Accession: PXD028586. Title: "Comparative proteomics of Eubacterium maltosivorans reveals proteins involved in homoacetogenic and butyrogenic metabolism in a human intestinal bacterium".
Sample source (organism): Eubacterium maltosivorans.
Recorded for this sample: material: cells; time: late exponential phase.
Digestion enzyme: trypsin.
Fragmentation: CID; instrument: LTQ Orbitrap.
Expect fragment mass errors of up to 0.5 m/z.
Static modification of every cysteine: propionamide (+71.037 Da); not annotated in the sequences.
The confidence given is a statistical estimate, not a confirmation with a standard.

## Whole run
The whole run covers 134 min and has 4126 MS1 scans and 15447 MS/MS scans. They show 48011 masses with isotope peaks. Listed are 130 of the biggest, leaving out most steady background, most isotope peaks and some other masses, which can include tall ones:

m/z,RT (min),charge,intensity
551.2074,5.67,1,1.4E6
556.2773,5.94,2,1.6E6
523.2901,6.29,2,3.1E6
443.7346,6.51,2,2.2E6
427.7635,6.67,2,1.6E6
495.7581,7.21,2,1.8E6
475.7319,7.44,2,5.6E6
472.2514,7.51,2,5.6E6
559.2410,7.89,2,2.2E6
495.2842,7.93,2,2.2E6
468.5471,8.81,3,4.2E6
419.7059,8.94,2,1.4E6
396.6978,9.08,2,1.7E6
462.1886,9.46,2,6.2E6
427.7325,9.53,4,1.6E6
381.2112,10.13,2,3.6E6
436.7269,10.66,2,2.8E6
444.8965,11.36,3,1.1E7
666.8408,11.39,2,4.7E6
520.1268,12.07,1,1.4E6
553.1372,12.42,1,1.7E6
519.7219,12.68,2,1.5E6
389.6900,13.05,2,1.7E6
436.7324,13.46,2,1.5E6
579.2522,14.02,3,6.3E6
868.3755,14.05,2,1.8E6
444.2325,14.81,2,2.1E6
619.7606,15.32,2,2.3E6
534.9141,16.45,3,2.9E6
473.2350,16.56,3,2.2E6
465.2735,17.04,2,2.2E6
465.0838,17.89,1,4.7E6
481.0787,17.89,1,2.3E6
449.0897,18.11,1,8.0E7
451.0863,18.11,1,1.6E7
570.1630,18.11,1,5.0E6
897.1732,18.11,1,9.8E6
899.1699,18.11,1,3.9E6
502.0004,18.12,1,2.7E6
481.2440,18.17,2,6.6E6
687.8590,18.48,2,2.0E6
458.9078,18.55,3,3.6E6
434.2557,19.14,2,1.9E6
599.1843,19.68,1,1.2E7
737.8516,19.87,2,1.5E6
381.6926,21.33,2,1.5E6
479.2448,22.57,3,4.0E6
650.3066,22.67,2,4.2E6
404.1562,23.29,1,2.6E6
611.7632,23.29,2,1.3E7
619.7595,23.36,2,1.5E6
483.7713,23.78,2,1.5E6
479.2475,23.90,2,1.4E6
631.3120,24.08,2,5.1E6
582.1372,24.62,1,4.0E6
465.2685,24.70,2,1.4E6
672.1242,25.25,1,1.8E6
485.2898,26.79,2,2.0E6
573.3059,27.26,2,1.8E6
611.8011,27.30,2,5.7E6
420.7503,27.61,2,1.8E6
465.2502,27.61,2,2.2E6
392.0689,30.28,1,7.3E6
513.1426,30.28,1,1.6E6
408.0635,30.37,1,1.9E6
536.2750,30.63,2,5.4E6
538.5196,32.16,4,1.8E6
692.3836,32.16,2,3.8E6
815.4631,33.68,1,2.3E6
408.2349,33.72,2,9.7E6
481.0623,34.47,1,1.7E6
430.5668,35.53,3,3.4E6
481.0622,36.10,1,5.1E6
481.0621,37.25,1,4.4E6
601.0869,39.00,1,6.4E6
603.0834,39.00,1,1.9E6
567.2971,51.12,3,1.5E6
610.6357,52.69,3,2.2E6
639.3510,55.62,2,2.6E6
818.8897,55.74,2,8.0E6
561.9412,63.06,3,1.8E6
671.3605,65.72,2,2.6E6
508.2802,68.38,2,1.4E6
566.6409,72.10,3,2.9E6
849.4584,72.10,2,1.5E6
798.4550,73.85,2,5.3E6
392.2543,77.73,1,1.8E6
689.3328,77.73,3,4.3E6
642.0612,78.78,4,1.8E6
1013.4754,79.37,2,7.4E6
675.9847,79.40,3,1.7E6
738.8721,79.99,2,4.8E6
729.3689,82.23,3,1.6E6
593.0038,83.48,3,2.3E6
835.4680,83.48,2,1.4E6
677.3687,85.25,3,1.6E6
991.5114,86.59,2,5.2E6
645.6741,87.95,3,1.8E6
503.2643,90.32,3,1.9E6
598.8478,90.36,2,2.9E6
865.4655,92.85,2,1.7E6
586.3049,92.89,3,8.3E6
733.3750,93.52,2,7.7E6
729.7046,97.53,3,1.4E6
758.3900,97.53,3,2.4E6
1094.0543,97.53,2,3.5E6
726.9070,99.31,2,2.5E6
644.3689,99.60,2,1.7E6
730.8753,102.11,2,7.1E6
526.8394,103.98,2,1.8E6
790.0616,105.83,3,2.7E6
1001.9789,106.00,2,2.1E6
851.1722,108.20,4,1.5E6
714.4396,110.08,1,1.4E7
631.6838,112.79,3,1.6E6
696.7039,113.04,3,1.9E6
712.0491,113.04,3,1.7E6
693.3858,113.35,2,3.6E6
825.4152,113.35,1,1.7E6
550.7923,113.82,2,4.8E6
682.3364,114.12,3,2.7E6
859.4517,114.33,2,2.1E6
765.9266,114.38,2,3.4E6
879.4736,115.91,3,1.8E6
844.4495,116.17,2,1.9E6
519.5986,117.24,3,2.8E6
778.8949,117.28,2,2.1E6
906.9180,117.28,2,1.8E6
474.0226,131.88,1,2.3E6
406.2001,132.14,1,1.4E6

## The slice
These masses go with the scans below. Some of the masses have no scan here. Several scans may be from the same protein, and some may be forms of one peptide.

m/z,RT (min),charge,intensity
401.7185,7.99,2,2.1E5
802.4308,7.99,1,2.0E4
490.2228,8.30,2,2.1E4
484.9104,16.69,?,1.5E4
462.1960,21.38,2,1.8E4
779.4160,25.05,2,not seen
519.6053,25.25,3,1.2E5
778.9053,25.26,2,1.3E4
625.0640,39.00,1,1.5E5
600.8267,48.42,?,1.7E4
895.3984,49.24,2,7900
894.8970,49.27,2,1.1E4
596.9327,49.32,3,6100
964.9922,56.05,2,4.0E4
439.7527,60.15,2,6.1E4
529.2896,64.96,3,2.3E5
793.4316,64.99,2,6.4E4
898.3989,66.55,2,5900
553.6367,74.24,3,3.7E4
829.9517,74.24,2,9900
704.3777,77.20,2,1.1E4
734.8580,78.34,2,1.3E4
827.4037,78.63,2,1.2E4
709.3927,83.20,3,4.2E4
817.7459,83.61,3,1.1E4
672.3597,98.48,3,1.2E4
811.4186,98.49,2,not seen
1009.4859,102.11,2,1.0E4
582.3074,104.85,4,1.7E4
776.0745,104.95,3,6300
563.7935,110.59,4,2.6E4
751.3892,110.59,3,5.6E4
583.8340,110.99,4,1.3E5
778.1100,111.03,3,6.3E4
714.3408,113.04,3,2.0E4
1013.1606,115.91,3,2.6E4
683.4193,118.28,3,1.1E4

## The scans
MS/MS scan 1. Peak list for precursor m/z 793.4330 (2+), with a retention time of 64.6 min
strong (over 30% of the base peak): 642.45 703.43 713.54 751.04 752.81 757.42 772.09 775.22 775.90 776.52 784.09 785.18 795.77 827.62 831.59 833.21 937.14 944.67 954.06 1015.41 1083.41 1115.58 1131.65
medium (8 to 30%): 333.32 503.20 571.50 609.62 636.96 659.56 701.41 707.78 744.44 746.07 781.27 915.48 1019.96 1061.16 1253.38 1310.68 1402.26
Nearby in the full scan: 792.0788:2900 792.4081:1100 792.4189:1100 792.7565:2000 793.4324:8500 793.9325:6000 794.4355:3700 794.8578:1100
Fragment annotation: y3 (333.32); y5 (503.20); y7 (703.43); y8 (831.59); y9 (944.67); y10 (1015.41); y13^2 (636.96); y14^2 (701.41); b6 (571.50); b7 (642.45); b11 (1083.41); prec-H2O^2 (784.09)
Peptide matches:
1. ALEAADALKAEGISAR - very high
Source protein: Transketolase (CPZ25_010840, A0A4P9CAR2)

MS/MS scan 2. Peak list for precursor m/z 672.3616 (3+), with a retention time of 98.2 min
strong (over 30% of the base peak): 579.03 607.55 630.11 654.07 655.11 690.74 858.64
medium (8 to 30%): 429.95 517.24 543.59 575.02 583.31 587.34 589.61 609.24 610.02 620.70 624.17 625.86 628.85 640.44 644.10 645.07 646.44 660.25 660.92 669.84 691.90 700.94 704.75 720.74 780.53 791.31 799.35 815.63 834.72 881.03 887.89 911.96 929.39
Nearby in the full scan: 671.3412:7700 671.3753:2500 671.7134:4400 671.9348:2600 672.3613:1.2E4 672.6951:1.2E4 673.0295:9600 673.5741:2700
Fragment annotation: y9 (858.64); y9^2 (429.95); y10 (929.39); b16^2 (799.35)
Peptide matches:
1. TSDQSDLLLIAPASANTIGK - low
Source protein: Flavoprotein (CPZ25_010125, A0A4P9C860), if the peptide is right

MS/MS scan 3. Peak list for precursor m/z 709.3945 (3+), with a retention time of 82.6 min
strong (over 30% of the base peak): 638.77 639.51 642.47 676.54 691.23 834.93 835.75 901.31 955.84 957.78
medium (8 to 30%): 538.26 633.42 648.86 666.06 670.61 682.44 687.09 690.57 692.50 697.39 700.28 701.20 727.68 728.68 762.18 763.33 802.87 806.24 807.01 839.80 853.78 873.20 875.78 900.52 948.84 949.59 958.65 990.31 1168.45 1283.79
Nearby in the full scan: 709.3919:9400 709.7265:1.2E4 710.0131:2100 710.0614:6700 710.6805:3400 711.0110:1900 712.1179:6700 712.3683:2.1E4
Fragment annotation: y12 (1283.79); y12^2 (642.47); y15^3 (538.26); y16^2 (834.93); y17^2 (900.52); y18^2 (957.78); y18^3 (638.77); y19^3 (676.54); b11 (1168.45); b13^2 (727.68); b7-H2O or y13-H2O^2 (697.39); y14^2 or b14^2 (763.33)
Peptide matches:
1. VLNMGSIKPIDREAIEAAAK - very high
Source protein: Transketolase (CPZ25_010840, A0A4P9CAR2)

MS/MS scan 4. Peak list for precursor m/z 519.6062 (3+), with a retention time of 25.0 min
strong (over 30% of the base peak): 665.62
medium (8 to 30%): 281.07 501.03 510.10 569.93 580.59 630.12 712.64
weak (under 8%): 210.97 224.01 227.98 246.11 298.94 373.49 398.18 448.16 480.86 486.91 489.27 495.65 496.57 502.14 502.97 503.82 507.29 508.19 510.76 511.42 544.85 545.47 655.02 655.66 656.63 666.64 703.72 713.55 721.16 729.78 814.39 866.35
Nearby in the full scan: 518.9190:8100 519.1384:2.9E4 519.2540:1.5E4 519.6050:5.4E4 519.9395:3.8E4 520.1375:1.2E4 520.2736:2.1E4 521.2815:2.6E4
Fragment annotation: y2 (246.11); y5 (630.12); y9^2 (544.85); y10^2 (580.59); y12^2 (665.62); b3 (298.94); b4 (398.18); b2-NH3 (210.97); b3-H2O (281.07)
Peptide matches:
1. VQAVAVEDDRVEAR - very high
Source protein: NimC/NimA family protein (CPZ25_004665, A0A2A5TGD0)

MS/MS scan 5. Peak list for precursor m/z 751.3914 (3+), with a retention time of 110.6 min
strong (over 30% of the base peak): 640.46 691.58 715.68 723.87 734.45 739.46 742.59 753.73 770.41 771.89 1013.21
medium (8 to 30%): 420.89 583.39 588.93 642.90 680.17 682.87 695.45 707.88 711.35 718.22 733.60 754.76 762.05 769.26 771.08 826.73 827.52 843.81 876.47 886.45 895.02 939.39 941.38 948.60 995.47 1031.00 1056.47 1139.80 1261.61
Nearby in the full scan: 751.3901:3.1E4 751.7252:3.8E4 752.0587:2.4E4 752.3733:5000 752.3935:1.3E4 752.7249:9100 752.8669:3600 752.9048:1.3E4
Fragment annotation: y5 (583.39); y6 (640.46); y7 (739.46); y8^2 (420.89); y15^2 (770.41); y18^2 (948.60); y19^2 (1013.21); b11^2 (642.90); y16^2 or b16-H2O^2 (826.73)
Peptide matches:
1. NLEDELEKEALAGTVGIGHTR - very high
Source protein: Glutamine--fructose-6-phosphate aminotransferase [isomerizing] (glmS, A0A4P9CAF1)

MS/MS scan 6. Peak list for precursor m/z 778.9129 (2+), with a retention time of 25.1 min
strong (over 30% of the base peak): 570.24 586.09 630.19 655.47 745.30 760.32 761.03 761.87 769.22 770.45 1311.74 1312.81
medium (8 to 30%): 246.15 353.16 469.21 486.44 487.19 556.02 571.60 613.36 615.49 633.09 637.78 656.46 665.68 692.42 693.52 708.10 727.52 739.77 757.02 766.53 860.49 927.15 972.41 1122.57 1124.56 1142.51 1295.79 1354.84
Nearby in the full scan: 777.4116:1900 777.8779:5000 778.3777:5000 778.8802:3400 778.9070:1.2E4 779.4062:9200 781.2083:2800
Same neutral mass as scan 4, at another charge and at about the same time. Recurring here: that scan's y2, y5 and y12^2.
Fragment annotation: y2 (246.15); y5 (630.19); y6 (745.30); y7 (860.49); y12^2 (665.68); b5 (469.21); b9 (927.15); b12 (1311.74); y5-NH3 (613.36); y8-NH3 (972.41); y10-NH3 (1142.51)
Peptide matches:
1. VQAVAVEDDRVEAR - high
Source protein: NimC/NimA family protein (CPZ25_004665, A0A2A5TGD0)

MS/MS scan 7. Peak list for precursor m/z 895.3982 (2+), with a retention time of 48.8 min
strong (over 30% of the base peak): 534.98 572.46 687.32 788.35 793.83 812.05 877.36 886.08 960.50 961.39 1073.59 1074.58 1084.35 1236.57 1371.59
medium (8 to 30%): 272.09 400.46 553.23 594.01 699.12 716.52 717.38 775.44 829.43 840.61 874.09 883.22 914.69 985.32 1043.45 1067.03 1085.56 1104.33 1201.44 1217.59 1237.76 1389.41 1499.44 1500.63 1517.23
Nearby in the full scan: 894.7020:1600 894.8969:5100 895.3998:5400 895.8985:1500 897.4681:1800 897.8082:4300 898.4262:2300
Fragment annotation: y3 (400.46); y5 (572.46); y6 (687.32); y7 (788.35); y9 (960.50); y10 (1073.59); y11 (1236.57); b4 (553.23); b5 (716.52); b6 (829.43); b10 (1217.59); b12 (1389.41); b5-NH3 (699.12); b12-H2O (1371.59); b2-NH3 or y2 (272.09); prec-H2O^2 (886.08); y9 iso1 (961.39); y10 iso1 (1074.58); y11 iso1 (1237.76)
Peptide matches:
1. CNTYYLATTDGDQPR picked at isotope +1 - very high
Source protein: NimC/NimA family protein (CPZ25_004665, A0A2A5TGD0)

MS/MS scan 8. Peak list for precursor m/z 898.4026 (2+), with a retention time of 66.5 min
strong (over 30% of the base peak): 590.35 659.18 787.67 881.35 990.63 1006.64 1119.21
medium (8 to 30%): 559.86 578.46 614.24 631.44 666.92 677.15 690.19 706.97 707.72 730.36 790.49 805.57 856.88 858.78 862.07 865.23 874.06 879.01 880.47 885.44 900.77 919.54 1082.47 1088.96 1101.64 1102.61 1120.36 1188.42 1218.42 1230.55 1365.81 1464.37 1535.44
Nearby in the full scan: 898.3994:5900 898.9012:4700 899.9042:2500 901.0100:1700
Fragment annotation: y5 (590.35); y7 (790.49); y8 (919.54); y9 (990.63); y10 (1119.21); y11 (1218.42); y12 (1365.81); y14^2 (805.57); b5 (578.46); b6 (677.15); b9 (1006.64); y10-H2O (1101.64); b6-H2O (659.18); y10-H2O iso1 (1102.61); y10 iso1 (1120.36)
Peptide matches:
1. EGEDFVEAETVEEANK - very high
Source protein: NAD(P)-dependent oxidoreductase (CPZ25_004675, A0A2A5TG94)

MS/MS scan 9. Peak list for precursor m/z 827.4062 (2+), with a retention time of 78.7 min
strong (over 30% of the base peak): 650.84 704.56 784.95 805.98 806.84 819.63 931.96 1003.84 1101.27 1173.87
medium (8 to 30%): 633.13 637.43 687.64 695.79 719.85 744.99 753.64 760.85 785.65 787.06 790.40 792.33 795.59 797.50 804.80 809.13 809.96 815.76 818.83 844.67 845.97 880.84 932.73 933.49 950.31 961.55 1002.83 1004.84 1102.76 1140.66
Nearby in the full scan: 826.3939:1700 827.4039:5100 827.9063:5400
Fragment annotation: y6 (704.56); y7 (819.63); y9 (1003.84); y10 (1102.76); y11 (1173.87); prec-H2O^2 (818.83); y9 iso1 (1004.84)
Peptide matches:
1. M[Oxidation]M[Oxidation]DAAVAIDGPVYIR - very high
Source protein: Transketolase (CPZ25_010840, A0A4P9CAR2)

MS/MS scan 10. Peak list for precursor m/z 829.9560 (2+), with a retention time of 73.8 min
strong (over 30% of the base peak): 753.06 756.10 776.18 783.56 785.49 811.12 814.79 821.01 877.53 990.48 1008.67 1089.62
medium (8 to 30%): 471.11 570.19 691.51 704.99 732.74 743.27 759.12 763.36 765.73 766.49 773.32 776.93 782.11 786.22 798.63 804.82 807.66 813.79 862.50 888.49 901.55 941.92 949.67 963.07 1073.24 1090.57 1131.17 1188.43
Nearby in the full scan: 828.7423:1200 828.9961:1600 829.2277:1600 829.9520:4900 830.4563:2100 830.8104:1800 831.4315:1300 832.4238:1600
Fragment annotation: y7 (691.51); y9 (877.53); y10 (990.48); y11 (1089.62); y12 (1188.43); b4 (471.11); b5 (570.19); prec-H2O^2 (821.01); y11 iso1 (1090.57)
Peptide matches:
1. NKDIVVLDADLSGATK - high
Source protein: Transketolase (CPZ25_010840, A0A4P9CAR2)

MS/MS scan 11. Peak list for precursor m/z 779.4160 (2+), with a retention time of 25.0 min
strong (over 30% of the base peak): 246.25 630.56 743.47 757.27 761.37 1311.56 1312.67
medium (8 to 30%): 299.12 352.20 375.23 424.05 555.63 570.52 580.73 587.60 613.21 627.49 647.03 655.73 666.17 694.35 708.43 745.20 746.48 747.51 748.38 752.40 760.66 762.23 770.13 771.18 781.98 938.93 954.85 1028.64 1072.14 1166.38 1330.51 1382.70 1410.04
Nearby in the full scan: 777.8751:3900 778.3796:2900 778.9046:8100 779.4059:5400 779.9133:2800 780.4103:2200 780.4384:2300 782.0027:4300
Fragment annotation: y2 (246.25); y3 (375.23); y5 (630.56); y6 (745.20); b3 (299.12); b12 (1311.56); b13 (1382.70); y5-NH3 (613.21); prec-H2O^2 (770.13); b12 iso1 (1312.67)
Peptide matches:
1. VQAVAVEDDRVEAR picked at isotope +1 - very high
Source protein: NimC/NimA family protein (CPZ25_004665, A0A2A5TGD0)

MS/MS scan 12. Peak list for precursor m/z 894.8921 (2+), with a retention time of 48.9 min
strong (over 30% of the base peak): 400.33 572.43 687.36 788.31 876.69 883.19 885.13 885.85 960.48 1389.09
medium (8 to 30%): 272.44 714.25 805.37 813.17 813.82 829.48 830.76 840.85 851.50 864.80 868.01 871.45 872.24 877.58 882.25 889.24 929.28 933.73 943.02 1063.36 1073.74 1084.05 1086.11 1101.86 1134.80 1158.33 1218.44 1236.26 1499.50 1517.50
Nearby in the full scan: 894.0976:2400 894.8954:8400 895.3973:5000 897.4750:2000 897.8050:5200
Fragment annotation: y3 (400.33); y5 (572.43); y6 (687.36); y7 (788.31); y8 (889.24); y9 (960.48); y10 (1073.74); b6 (829.48); b13 (1517.50); y8-H2O (871.45); b7-H2O (882.25); b13-H2O (1499.50); prec-H2O^2 (885.85)
Peptide matches:
1. CNTYYLATTDGDQPR - very high
Source protein: NimC/NimA family protein (CPZ25_004665, A0A2A5TGD0)

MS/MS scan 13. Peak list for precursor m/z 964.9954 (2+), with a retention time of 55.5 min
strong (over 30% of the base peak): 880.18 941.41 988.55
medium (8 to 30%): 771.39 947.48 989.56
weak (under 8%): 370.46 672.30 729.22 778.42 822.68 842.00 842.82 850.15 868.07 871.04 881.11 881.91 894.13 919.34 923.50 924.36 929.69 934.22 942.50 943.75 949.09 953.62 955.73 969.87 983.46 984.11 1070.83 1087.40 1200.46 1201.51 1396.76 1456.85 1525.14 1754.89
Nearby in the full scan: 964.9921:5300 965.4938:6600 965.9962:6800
Fragment annotation: y9 (988.55); y10 (1087.40); y11 (1200.46); y16^2 (880.18); b7 (729.22); b9 (941.41); b17 (1754.89); y16-H2O^2 (871.04); b9-H2O (923.50); b9-NH3 (924.36); prec-H2O^2 (955.73); b9 iso1 (942.50); y9 iso1 (989.56); y11 iso1 (1201.51)
Peptide matches:
1. AVPNM[Oxidation]TVLVPADATETQR - high
Source protein: Transketolase (CPZ25_010840, A0A4P9CAR2)

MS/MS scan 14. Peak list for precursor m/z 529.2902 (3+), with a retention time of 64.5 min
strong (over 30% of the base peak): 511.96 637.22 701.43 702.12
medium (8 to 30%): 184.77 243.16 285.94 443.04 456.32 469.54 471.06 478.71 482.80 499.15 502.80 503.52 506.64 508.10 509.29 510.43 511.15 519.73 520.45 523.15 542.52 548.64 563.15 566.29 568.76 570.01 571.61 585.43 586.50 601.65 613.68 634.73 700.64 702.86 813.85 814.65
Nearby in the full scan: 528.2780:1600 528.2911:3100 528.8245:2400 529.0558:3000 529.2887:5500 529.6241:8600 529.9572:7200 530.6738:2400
The same neutral mass as scan 1, in a different charge state and at about the same time. Recurring here: that scan's y5, y13^2 and y14^2.
Fragment annotation: y5 (503.52); y11^2 (566.29); y12^2 (601.65); y13^2 (637.22); y14^2 (701.43); b5 (456.32); b11^2 (542.52)
Peptide matches:
1. ALEAADALKAEGISAR - high
Source protein: Transketolase (CPZ25_010840, A0A4P9CAR2)

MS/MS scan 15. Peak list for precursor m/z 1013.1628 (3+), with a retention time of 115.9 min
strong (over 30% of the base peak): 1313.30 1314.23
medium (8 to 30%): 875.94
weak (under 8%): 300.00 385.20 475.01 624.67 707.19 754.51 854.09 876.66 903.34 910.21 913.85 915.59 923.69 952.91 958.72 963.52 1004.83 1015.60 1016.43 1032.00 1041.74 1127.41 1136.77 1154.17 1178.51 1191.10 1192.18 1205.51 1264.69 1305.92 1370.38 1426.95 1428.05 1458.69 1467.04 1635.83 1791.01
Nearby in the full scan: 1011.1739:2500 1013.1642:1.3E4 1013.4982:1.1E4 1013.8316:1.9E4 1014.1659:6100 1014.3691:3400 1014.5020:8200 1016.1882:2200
Fragment annotation: y22^2 (1264.69); y23^2 (1313.30); y23^3 (875.94); y25^2 (1426.95); b3 (300.00); b18-H2O^2 (1015.60)
Peptide matches:
1. ALDIPFYDQELIDEGAKESGINPEM[Oxidation]VK - high
Source protein: Cytidylate kinase-like family protein (CPZ25_005995, A0A2A5T8T4)

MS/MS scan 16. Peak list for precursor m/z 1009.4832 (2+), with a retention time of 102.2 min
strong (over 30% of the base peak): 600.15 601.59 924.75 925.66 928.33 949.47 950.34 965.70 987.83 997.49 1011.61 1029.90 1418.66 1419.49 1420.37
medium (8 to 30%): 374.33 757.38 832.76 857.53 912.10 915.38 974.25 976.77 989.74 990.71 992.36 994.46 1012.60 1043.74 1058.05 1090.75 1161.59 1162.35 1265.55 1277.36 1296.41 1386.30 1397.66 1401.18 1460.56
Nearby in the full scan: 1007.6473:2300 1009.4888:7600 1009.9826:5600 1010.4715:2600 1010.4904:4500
Fragment annotation: y4 (374.33); y6 (600.15); y9 (857.53); y10 (928.33); y11 (1043.74); b10 (1161.59); b13 (1418.66); b13 iso1 (1419.49)
Peptide matches:
1. CDIIDCAVDATGVPEVGAK - high
Source protein: NAD(P)-dependent oxidoreductase (CPZ25_004675, A0A2A5TG94)

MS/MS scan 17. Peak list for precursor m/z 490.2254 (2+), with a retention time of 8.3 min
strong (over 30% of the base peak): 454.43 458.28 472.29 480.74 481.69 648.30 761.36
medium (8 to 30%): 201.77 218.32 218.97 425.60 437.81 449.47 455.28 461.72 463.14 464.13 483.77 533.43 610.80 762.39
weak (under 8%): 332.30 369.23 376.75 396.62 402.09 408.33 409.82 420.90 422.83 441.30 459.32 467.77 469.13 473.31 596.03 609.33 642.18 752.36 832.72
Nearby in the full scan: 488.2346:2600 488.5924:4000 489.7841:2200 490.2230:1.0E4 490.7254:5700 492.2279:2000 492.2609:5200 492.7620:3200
Fragment annotation: y2 (218.32); y5 (533.43); y6 (648.30); y7 (761.36); b2 (218.97); b3 (332.30); prec-H2O^2 (480.74)
Peptide matches:
1. AM[Oxidation]IDDAEAK - very high
Source protein: Cysteine synthase (cysK, A0A4P9CC48)

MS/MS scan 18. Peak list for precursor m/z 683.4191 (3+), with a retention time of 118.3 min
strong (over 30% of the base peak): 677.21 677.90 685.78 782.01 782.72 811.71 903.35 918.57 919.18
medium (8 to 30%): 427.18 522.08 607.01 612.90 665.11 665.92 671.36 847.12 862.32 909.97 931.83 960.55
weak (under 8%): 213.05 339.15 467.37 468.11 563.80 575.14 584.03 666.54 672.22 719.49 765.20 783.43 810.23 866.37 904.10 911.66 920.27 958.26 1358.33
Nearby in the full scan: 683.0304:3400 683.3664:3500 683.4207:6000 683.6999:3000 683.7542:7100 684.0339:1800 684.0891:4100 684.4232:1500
Fragment annotation: y14^2 (811.71); y15^2 (862.32); y15^3 (575.14); y16^2 (918.57); y16^3 (612.90); b2 (213.05); b4 or y3-NH3 (427.18); y16-H2O^2 or y16-NH3^2 (909.97)
Peptide matches:
1. VILTPNALNFITPLPLRR - low
Source protein: Flavoprotein (CPZ25_010125, A0A4P9C860), if the peptide is right

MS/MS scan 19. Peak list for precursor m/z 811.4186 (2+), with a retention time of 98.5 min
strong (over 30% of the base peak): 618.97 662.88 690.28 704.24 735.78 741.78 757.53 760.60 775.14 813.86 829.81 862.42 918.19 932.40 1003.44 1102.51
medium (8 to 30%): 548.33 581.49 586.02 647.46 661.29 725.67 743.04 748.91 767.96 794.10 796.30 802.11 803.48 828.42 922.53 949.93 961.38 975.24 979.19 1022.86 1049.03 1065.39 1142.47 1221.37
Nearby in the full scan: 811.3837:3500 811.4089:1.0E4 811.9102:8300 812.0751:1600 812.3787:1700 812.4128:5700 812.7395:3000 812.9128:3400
Relative to scan 9, this peptide measures about 31.98 Da lighter. Shared peaks include that scan's y6, y9 and y10.
Fragment annotation: y5 (647.46); y6 (704.24); y8 (932.40); y9 (1003.44); y10 (1102.51); b6 (618.97); b7 (690.28); b9 (918.19); b10 (975.24)
Peptide matches:
1. MMDAAVAIDGPVYIR - high
Source protein: Transketolase (CPZ25_010840, A0A4P9CAR2)

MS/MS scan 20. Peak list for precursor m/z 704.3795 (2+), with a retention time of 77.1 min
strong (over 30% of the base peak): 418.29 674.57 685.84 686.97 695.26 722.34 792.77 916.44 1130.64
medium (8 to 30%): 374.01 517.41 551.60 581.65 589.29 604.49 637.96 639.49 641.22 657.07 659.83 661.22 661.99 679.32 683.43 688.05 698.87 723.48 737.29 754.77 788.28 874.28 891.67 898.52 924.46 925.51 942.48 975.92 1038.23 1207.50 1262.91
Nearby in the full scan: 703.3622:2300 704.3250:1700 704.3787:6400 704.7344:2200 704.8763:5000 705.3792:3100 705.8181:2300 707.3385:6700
Fragment annotation: y4 (418.29); y5 (517.41); y9 (916.44); y11 (1130.64); b8 (891.67); y7-H2O (683.43); y9-H2O (898.52); b3-NH3 (374.01); b8-NH3 (874.28); a6 (679.32); prec-H2O^2 (695.26)
Peptide matches:
1. YNLTTNAIVEAAK - high
Source protein: Transketolase (CPZ25_010840, A0A4P9CAR2)

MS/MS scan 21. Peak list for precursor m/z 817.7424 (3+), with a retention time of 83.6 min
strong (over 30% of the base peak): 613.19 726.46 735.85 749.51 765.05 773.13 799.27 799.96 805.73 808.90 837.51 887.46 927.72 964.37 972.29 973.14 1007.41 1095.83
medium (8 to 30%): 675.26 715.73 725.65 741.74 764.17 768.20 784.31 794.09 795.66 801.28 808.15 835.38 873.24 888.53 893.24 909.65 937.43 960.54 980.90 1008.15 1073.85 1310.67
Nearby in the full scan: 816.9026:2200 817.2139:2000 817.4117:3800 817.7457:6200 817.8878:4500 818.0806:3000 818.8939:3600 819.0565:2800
Fragment annotation: y8 (887.46); y13^2 (735.85); y17^2 (937.43); y18^2 (972.29); y19^2 (1008.15); y20^2 (1073.85); b14^2 (726.46); y8 iso1 (888.53)
Peptide matches:
1. GTFMAASEADRQ[Deamidated]NALPMGLVDKK - low
2. GTFMAASEADRQN[Deamidated]ALPMGLVDKK - very low
Localization is not certain.
Source protein: NAD(P)-dependent oxidoreductase (CPZ25_004675, A0A2A5TG94), if the peptide is right

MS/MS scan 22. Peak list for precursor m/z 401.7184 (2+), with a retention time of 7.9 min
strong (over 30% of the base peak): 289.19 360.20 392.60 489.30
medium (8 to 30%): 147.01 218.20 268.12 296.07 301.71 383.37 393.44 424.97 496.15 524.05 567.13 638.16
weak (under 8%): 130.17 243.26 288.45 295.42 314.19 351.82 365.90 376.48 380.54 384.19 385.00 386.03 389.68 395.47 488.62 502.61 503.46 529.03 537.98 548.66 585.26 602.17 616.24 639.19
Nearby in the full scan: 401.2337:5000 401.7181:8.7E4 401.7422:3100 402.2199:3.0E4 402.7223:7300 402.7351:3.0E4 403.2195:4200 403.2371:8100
Fragment annotation: y1 (147.01); y2 (218.20); y3 (289.19); y4 (360.20); y5 (489.30); y6^2 (301.71); b3 (314.19); b6 (585.26); y1-NH3 (130.17); b3-H2O (296.07); b5-H2O (496.15); prec-H2O^2 (392.60)
Peptide matches:
1. EAIEAAAK - very high
Source protein: Transketolase (CPZ25_010840, A0A4P9CAR2)

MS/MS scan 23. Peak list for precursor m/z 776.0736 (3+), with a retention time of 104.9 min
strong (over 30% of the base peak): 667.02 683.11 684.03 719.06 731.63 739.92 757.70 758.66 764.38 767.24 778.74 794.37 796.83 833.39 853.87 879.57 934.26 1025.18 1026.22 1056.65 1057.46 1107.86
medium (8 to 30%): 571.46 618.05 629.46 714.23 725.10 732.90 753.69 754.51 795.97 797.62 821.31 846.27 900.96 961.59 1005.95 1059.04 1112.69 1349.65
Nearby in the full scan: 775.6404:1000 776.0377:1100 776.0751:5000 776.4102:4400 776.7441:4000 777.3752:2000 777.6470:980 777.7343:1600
Fragment annotation: y11^2 (683.11); y13^2 (796.83); y17^2 (1056.65); b5 (571.46)
Peptide matches:
1. ITDIQYIDRGYEKLESNIR - high
Source protein: UDP-N-acetylglucosamine 1-carboxyvinyltransferase (murA, A0A4P9CA44)

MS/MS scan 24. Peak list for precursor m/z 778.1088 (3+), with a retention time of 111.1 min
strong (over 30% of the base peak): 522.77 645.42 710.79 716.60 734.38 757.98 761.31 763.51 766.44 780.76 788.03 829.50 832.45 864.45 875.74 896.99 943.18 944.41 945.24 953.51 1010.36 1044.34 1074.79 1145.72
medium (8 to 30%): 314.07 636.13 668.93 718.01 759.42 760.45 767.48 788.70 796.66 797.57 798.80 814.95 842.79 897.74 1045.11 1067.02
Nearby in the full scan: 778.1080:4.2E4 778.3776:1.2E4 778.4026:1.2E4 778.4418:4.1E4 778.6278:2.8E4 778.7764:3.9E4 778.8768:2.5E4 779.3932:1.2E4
Fragment annotation: y6 (645.42); y8 (829.50); y10 (1044.34); y10^2 (522.77); y11 (1145.72); y15^2 (832.45); y16^2 (896.99); y17^2 (953.51); y18^2 (1010.36); y19^2 (1074.79); b3 (314.07); b7 (797.57); b14^2 (788.03); y14-H2O^2 (759.42); y17^3 or b11-H2O^2 (636.13)
Peptide matches:
1. ALELLEKYNLTTNAIVEAAKK - very high
Source protein: Transketolase (CPZ25_010840, A0A4P9CAR2)

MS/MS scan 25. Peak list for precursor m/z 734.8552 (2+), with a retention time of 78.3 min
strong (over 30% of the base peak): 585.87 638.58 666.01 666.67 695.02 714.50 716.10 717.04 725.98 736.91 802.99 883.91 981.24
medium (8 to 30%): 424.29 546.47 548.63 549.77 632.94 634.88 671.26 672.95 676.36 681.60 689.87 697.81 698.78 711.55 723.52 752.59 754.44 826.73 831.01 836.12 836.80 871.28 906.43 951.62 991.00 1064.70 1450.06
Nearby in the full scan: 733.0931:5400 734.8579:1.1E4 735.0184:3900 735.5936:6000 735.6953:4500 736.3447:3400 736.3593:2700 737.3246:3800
Fragment annotation: y6 (666.01); y8 (836.12); b6 (632.94); b7 (689.87); b8 (802.99); prec-H2O^2 (725.98)
Peptide matches:
1. AGEM[Oxidation]LDGIGGYTIR - high
Source protein: NAD(P)-dependent oxidoreductase (CPZ25_004675, A0A2A5TG94)

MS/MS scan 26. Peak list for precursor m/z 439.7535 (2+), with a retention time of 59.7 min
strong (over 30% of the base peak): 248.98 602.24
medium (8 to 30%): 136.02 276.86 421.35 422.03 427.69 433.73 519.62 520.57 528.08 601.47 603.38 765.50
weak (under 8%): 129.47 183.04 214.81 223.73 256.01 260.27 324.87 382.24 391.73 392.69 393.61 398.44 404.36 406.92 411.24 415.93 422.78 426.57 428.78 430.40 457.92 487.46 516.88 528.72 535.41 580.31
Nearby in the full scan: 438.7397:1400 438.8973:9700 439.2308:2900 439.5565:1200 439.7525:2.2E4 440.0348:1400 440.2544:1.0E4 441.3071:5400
Fragment annotation: y2 (260.27); y5 (602.24); y6 (765.50); b2 (276.86); a2 (248.98); imm. Y (136.02); y5 iso1 (603.38)
Peptide matches:
1. IYDLNLK - low
Source protein: Cytidylate kinase-like family protein (CPZ25_005995, A0A2A5T8T4), if the peptide is right

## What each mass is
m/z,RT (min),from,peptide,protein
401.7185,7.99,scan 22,EAIEAAAK,Transketolase (A0A4P9CAR2)
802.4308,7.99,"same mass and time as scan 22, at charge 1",EAIEAAAK,Transketolase (A0A4P9CAR2)
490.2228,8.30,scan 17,AM[Oxidation]IDDAEAK,cysK
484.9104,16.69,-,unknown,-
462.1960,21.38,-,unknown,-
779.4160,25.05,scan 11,VQAVAVEDDRVEAR picked at isotope +1,NimC/NimA family protein (A0A2A5TGD0)
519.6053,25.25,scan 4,VQAVAVEDDRVEAR,NimC/NimA family protein (A0A2A5TGD0)
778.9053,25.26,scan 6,VQAVAVEDDRVEAR,NimC/NimA family protein (A0A2A5TGD0)
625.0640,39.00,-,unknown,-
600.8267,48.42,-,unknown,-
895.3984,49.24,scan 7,CNTYYLATTDGDQPR picked at isotope +1,NimC/NimA family protein (A0A2A5TGD0)
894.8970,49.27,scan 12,CNTYYLATTDGDQPR,NimC/NimA family protein (A0A2A5TGD0)
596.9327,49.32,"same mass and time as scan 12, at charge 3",CNTYYLATTDGDQPR,NimC/NimA family protein (A0A2A5TGD0)
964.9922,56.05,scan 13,AVPNM[Oxidation]TVLVPADATETQR,Transketolase (A0A4P9CAR2)
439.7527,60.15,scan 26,IYDLNLK (uncertain),"Cytidylate kinase-like family protein (A0A2A5T8T4), if the peptide is right"
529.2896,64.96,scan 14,ALEAADALKAEGISAR,Transketolase (A0A4P9CAR2)
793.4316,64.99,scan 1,ALEAADALKAEGISAR,Transketolase (A0A4P9CAR2)
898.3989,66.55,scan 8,EGEDFVEAETVEEANK,NAD(P)-dependent oxidoreductase (A0A2A5TG94)
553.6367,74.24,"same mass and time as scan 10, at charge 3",NKDIVVLDADLSGATK,Transketolase (A0A4P9CAR2)
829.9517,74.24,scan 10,NKDIVVLDADLSGATK,Transketolase (A0A4P9CAR2)
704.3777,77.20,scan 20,YNLTTNAIVEAAK,Transketolase (A0A4P9CAR2)
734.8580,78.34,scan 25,AGEM[Oxidation]LDGIGGYTIR,NAD(P)-dependent oxidoreductase (A0A2A5TG94)
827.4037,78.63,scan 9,M[Oxidation]M[Oxidation]DAAVAIDGPVYIR,Transketolase (A0A4P9CAR2)
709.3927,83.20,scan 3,VLNMGSIKPIDREAIEAAAK,Transketolase (A0A4P9CAR2)
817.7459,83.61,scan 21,GTFMAASEADRQ[Deamidated]NALPMGLVDKK (only a guess),"NAD(P)-dependent oxidoreductase (A0A2A5TG94), if the peptide is right"
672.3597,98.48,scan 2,TSDQSDLLLIAPASANTIGK (uncertain),"Flavoprotein (A0A4P9C860), if the peptide is right"
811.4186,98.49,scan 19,MMDAAVAIDGPVYIR,Transketolase (A0A4P9CAR2)
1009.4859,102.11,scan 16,CDIIDCAVDATGVPEVGAK,NAD(P)-dependent oxidoreductase (A0A2A5TG94)
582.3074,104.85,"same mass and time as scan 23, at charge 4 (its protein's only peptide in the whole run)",ITDIQYIDRGYEKLESNIR,murA (rests on one peptide)
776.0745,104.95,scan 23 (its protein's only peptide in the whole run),ITDIQYIDRGYEKLESNIR,murA (rests on one peptide)
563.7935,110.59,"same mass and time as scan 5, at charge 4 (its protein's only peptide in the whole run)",NLEDELEKEALAGTVGIGHTR,glmS (rests on one peptide)
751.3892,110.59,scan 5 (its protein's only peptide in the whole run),NLEDELEKEALAGTVGIGHTR,glmS (rests on one peptide)
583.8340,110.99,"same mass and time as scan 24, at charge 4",ALELLEKYNLTTNAIVEAAKK,Transketolase (A0A4P9CAR2)
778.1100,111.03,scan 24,ALELLEKYNLTTNAIVEAAKK,Transketolase (A0A4P9CAR2)
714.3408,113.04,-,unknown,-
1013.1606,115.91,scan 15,ALDIPFYDQELIDEGAKESGINPEM[Oxidation]VK,Cytidylate kinase-like family protein (A0A2A5T8T4)
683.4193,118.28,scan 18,VILTPNALNFITPLPLRR (uncertain),"Flavoprotein (A0A4P9C860), if the peptide is right"

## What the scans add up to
- Scans 1, 3, 9, 10, 13, 14, 19, 20, 22 and 24: 8 peptides of Transketolase (CPZ25_010840, A0A4P9CAR2). These scans cover residues 21-36, 129-161, 203-238 and 286-306 of its 313 residues.
- Scans 4, 6, 7, 11 and 12: 2 peptides of NimC/NimA family protein (CPZ25_004665, A0A2A5TGD0). These scans cover residues 11-25 and 72-85 of its 130 residues.
- Scans 8, 16 and 25: 3 peptides of NAD(P)-dependent oxidoreductase (CPZ25_004675, A0A2A5TG94). These scans cover residues 66-81, 100-118 and 359-372 of its 433 residues. Scan 21 may belong here too.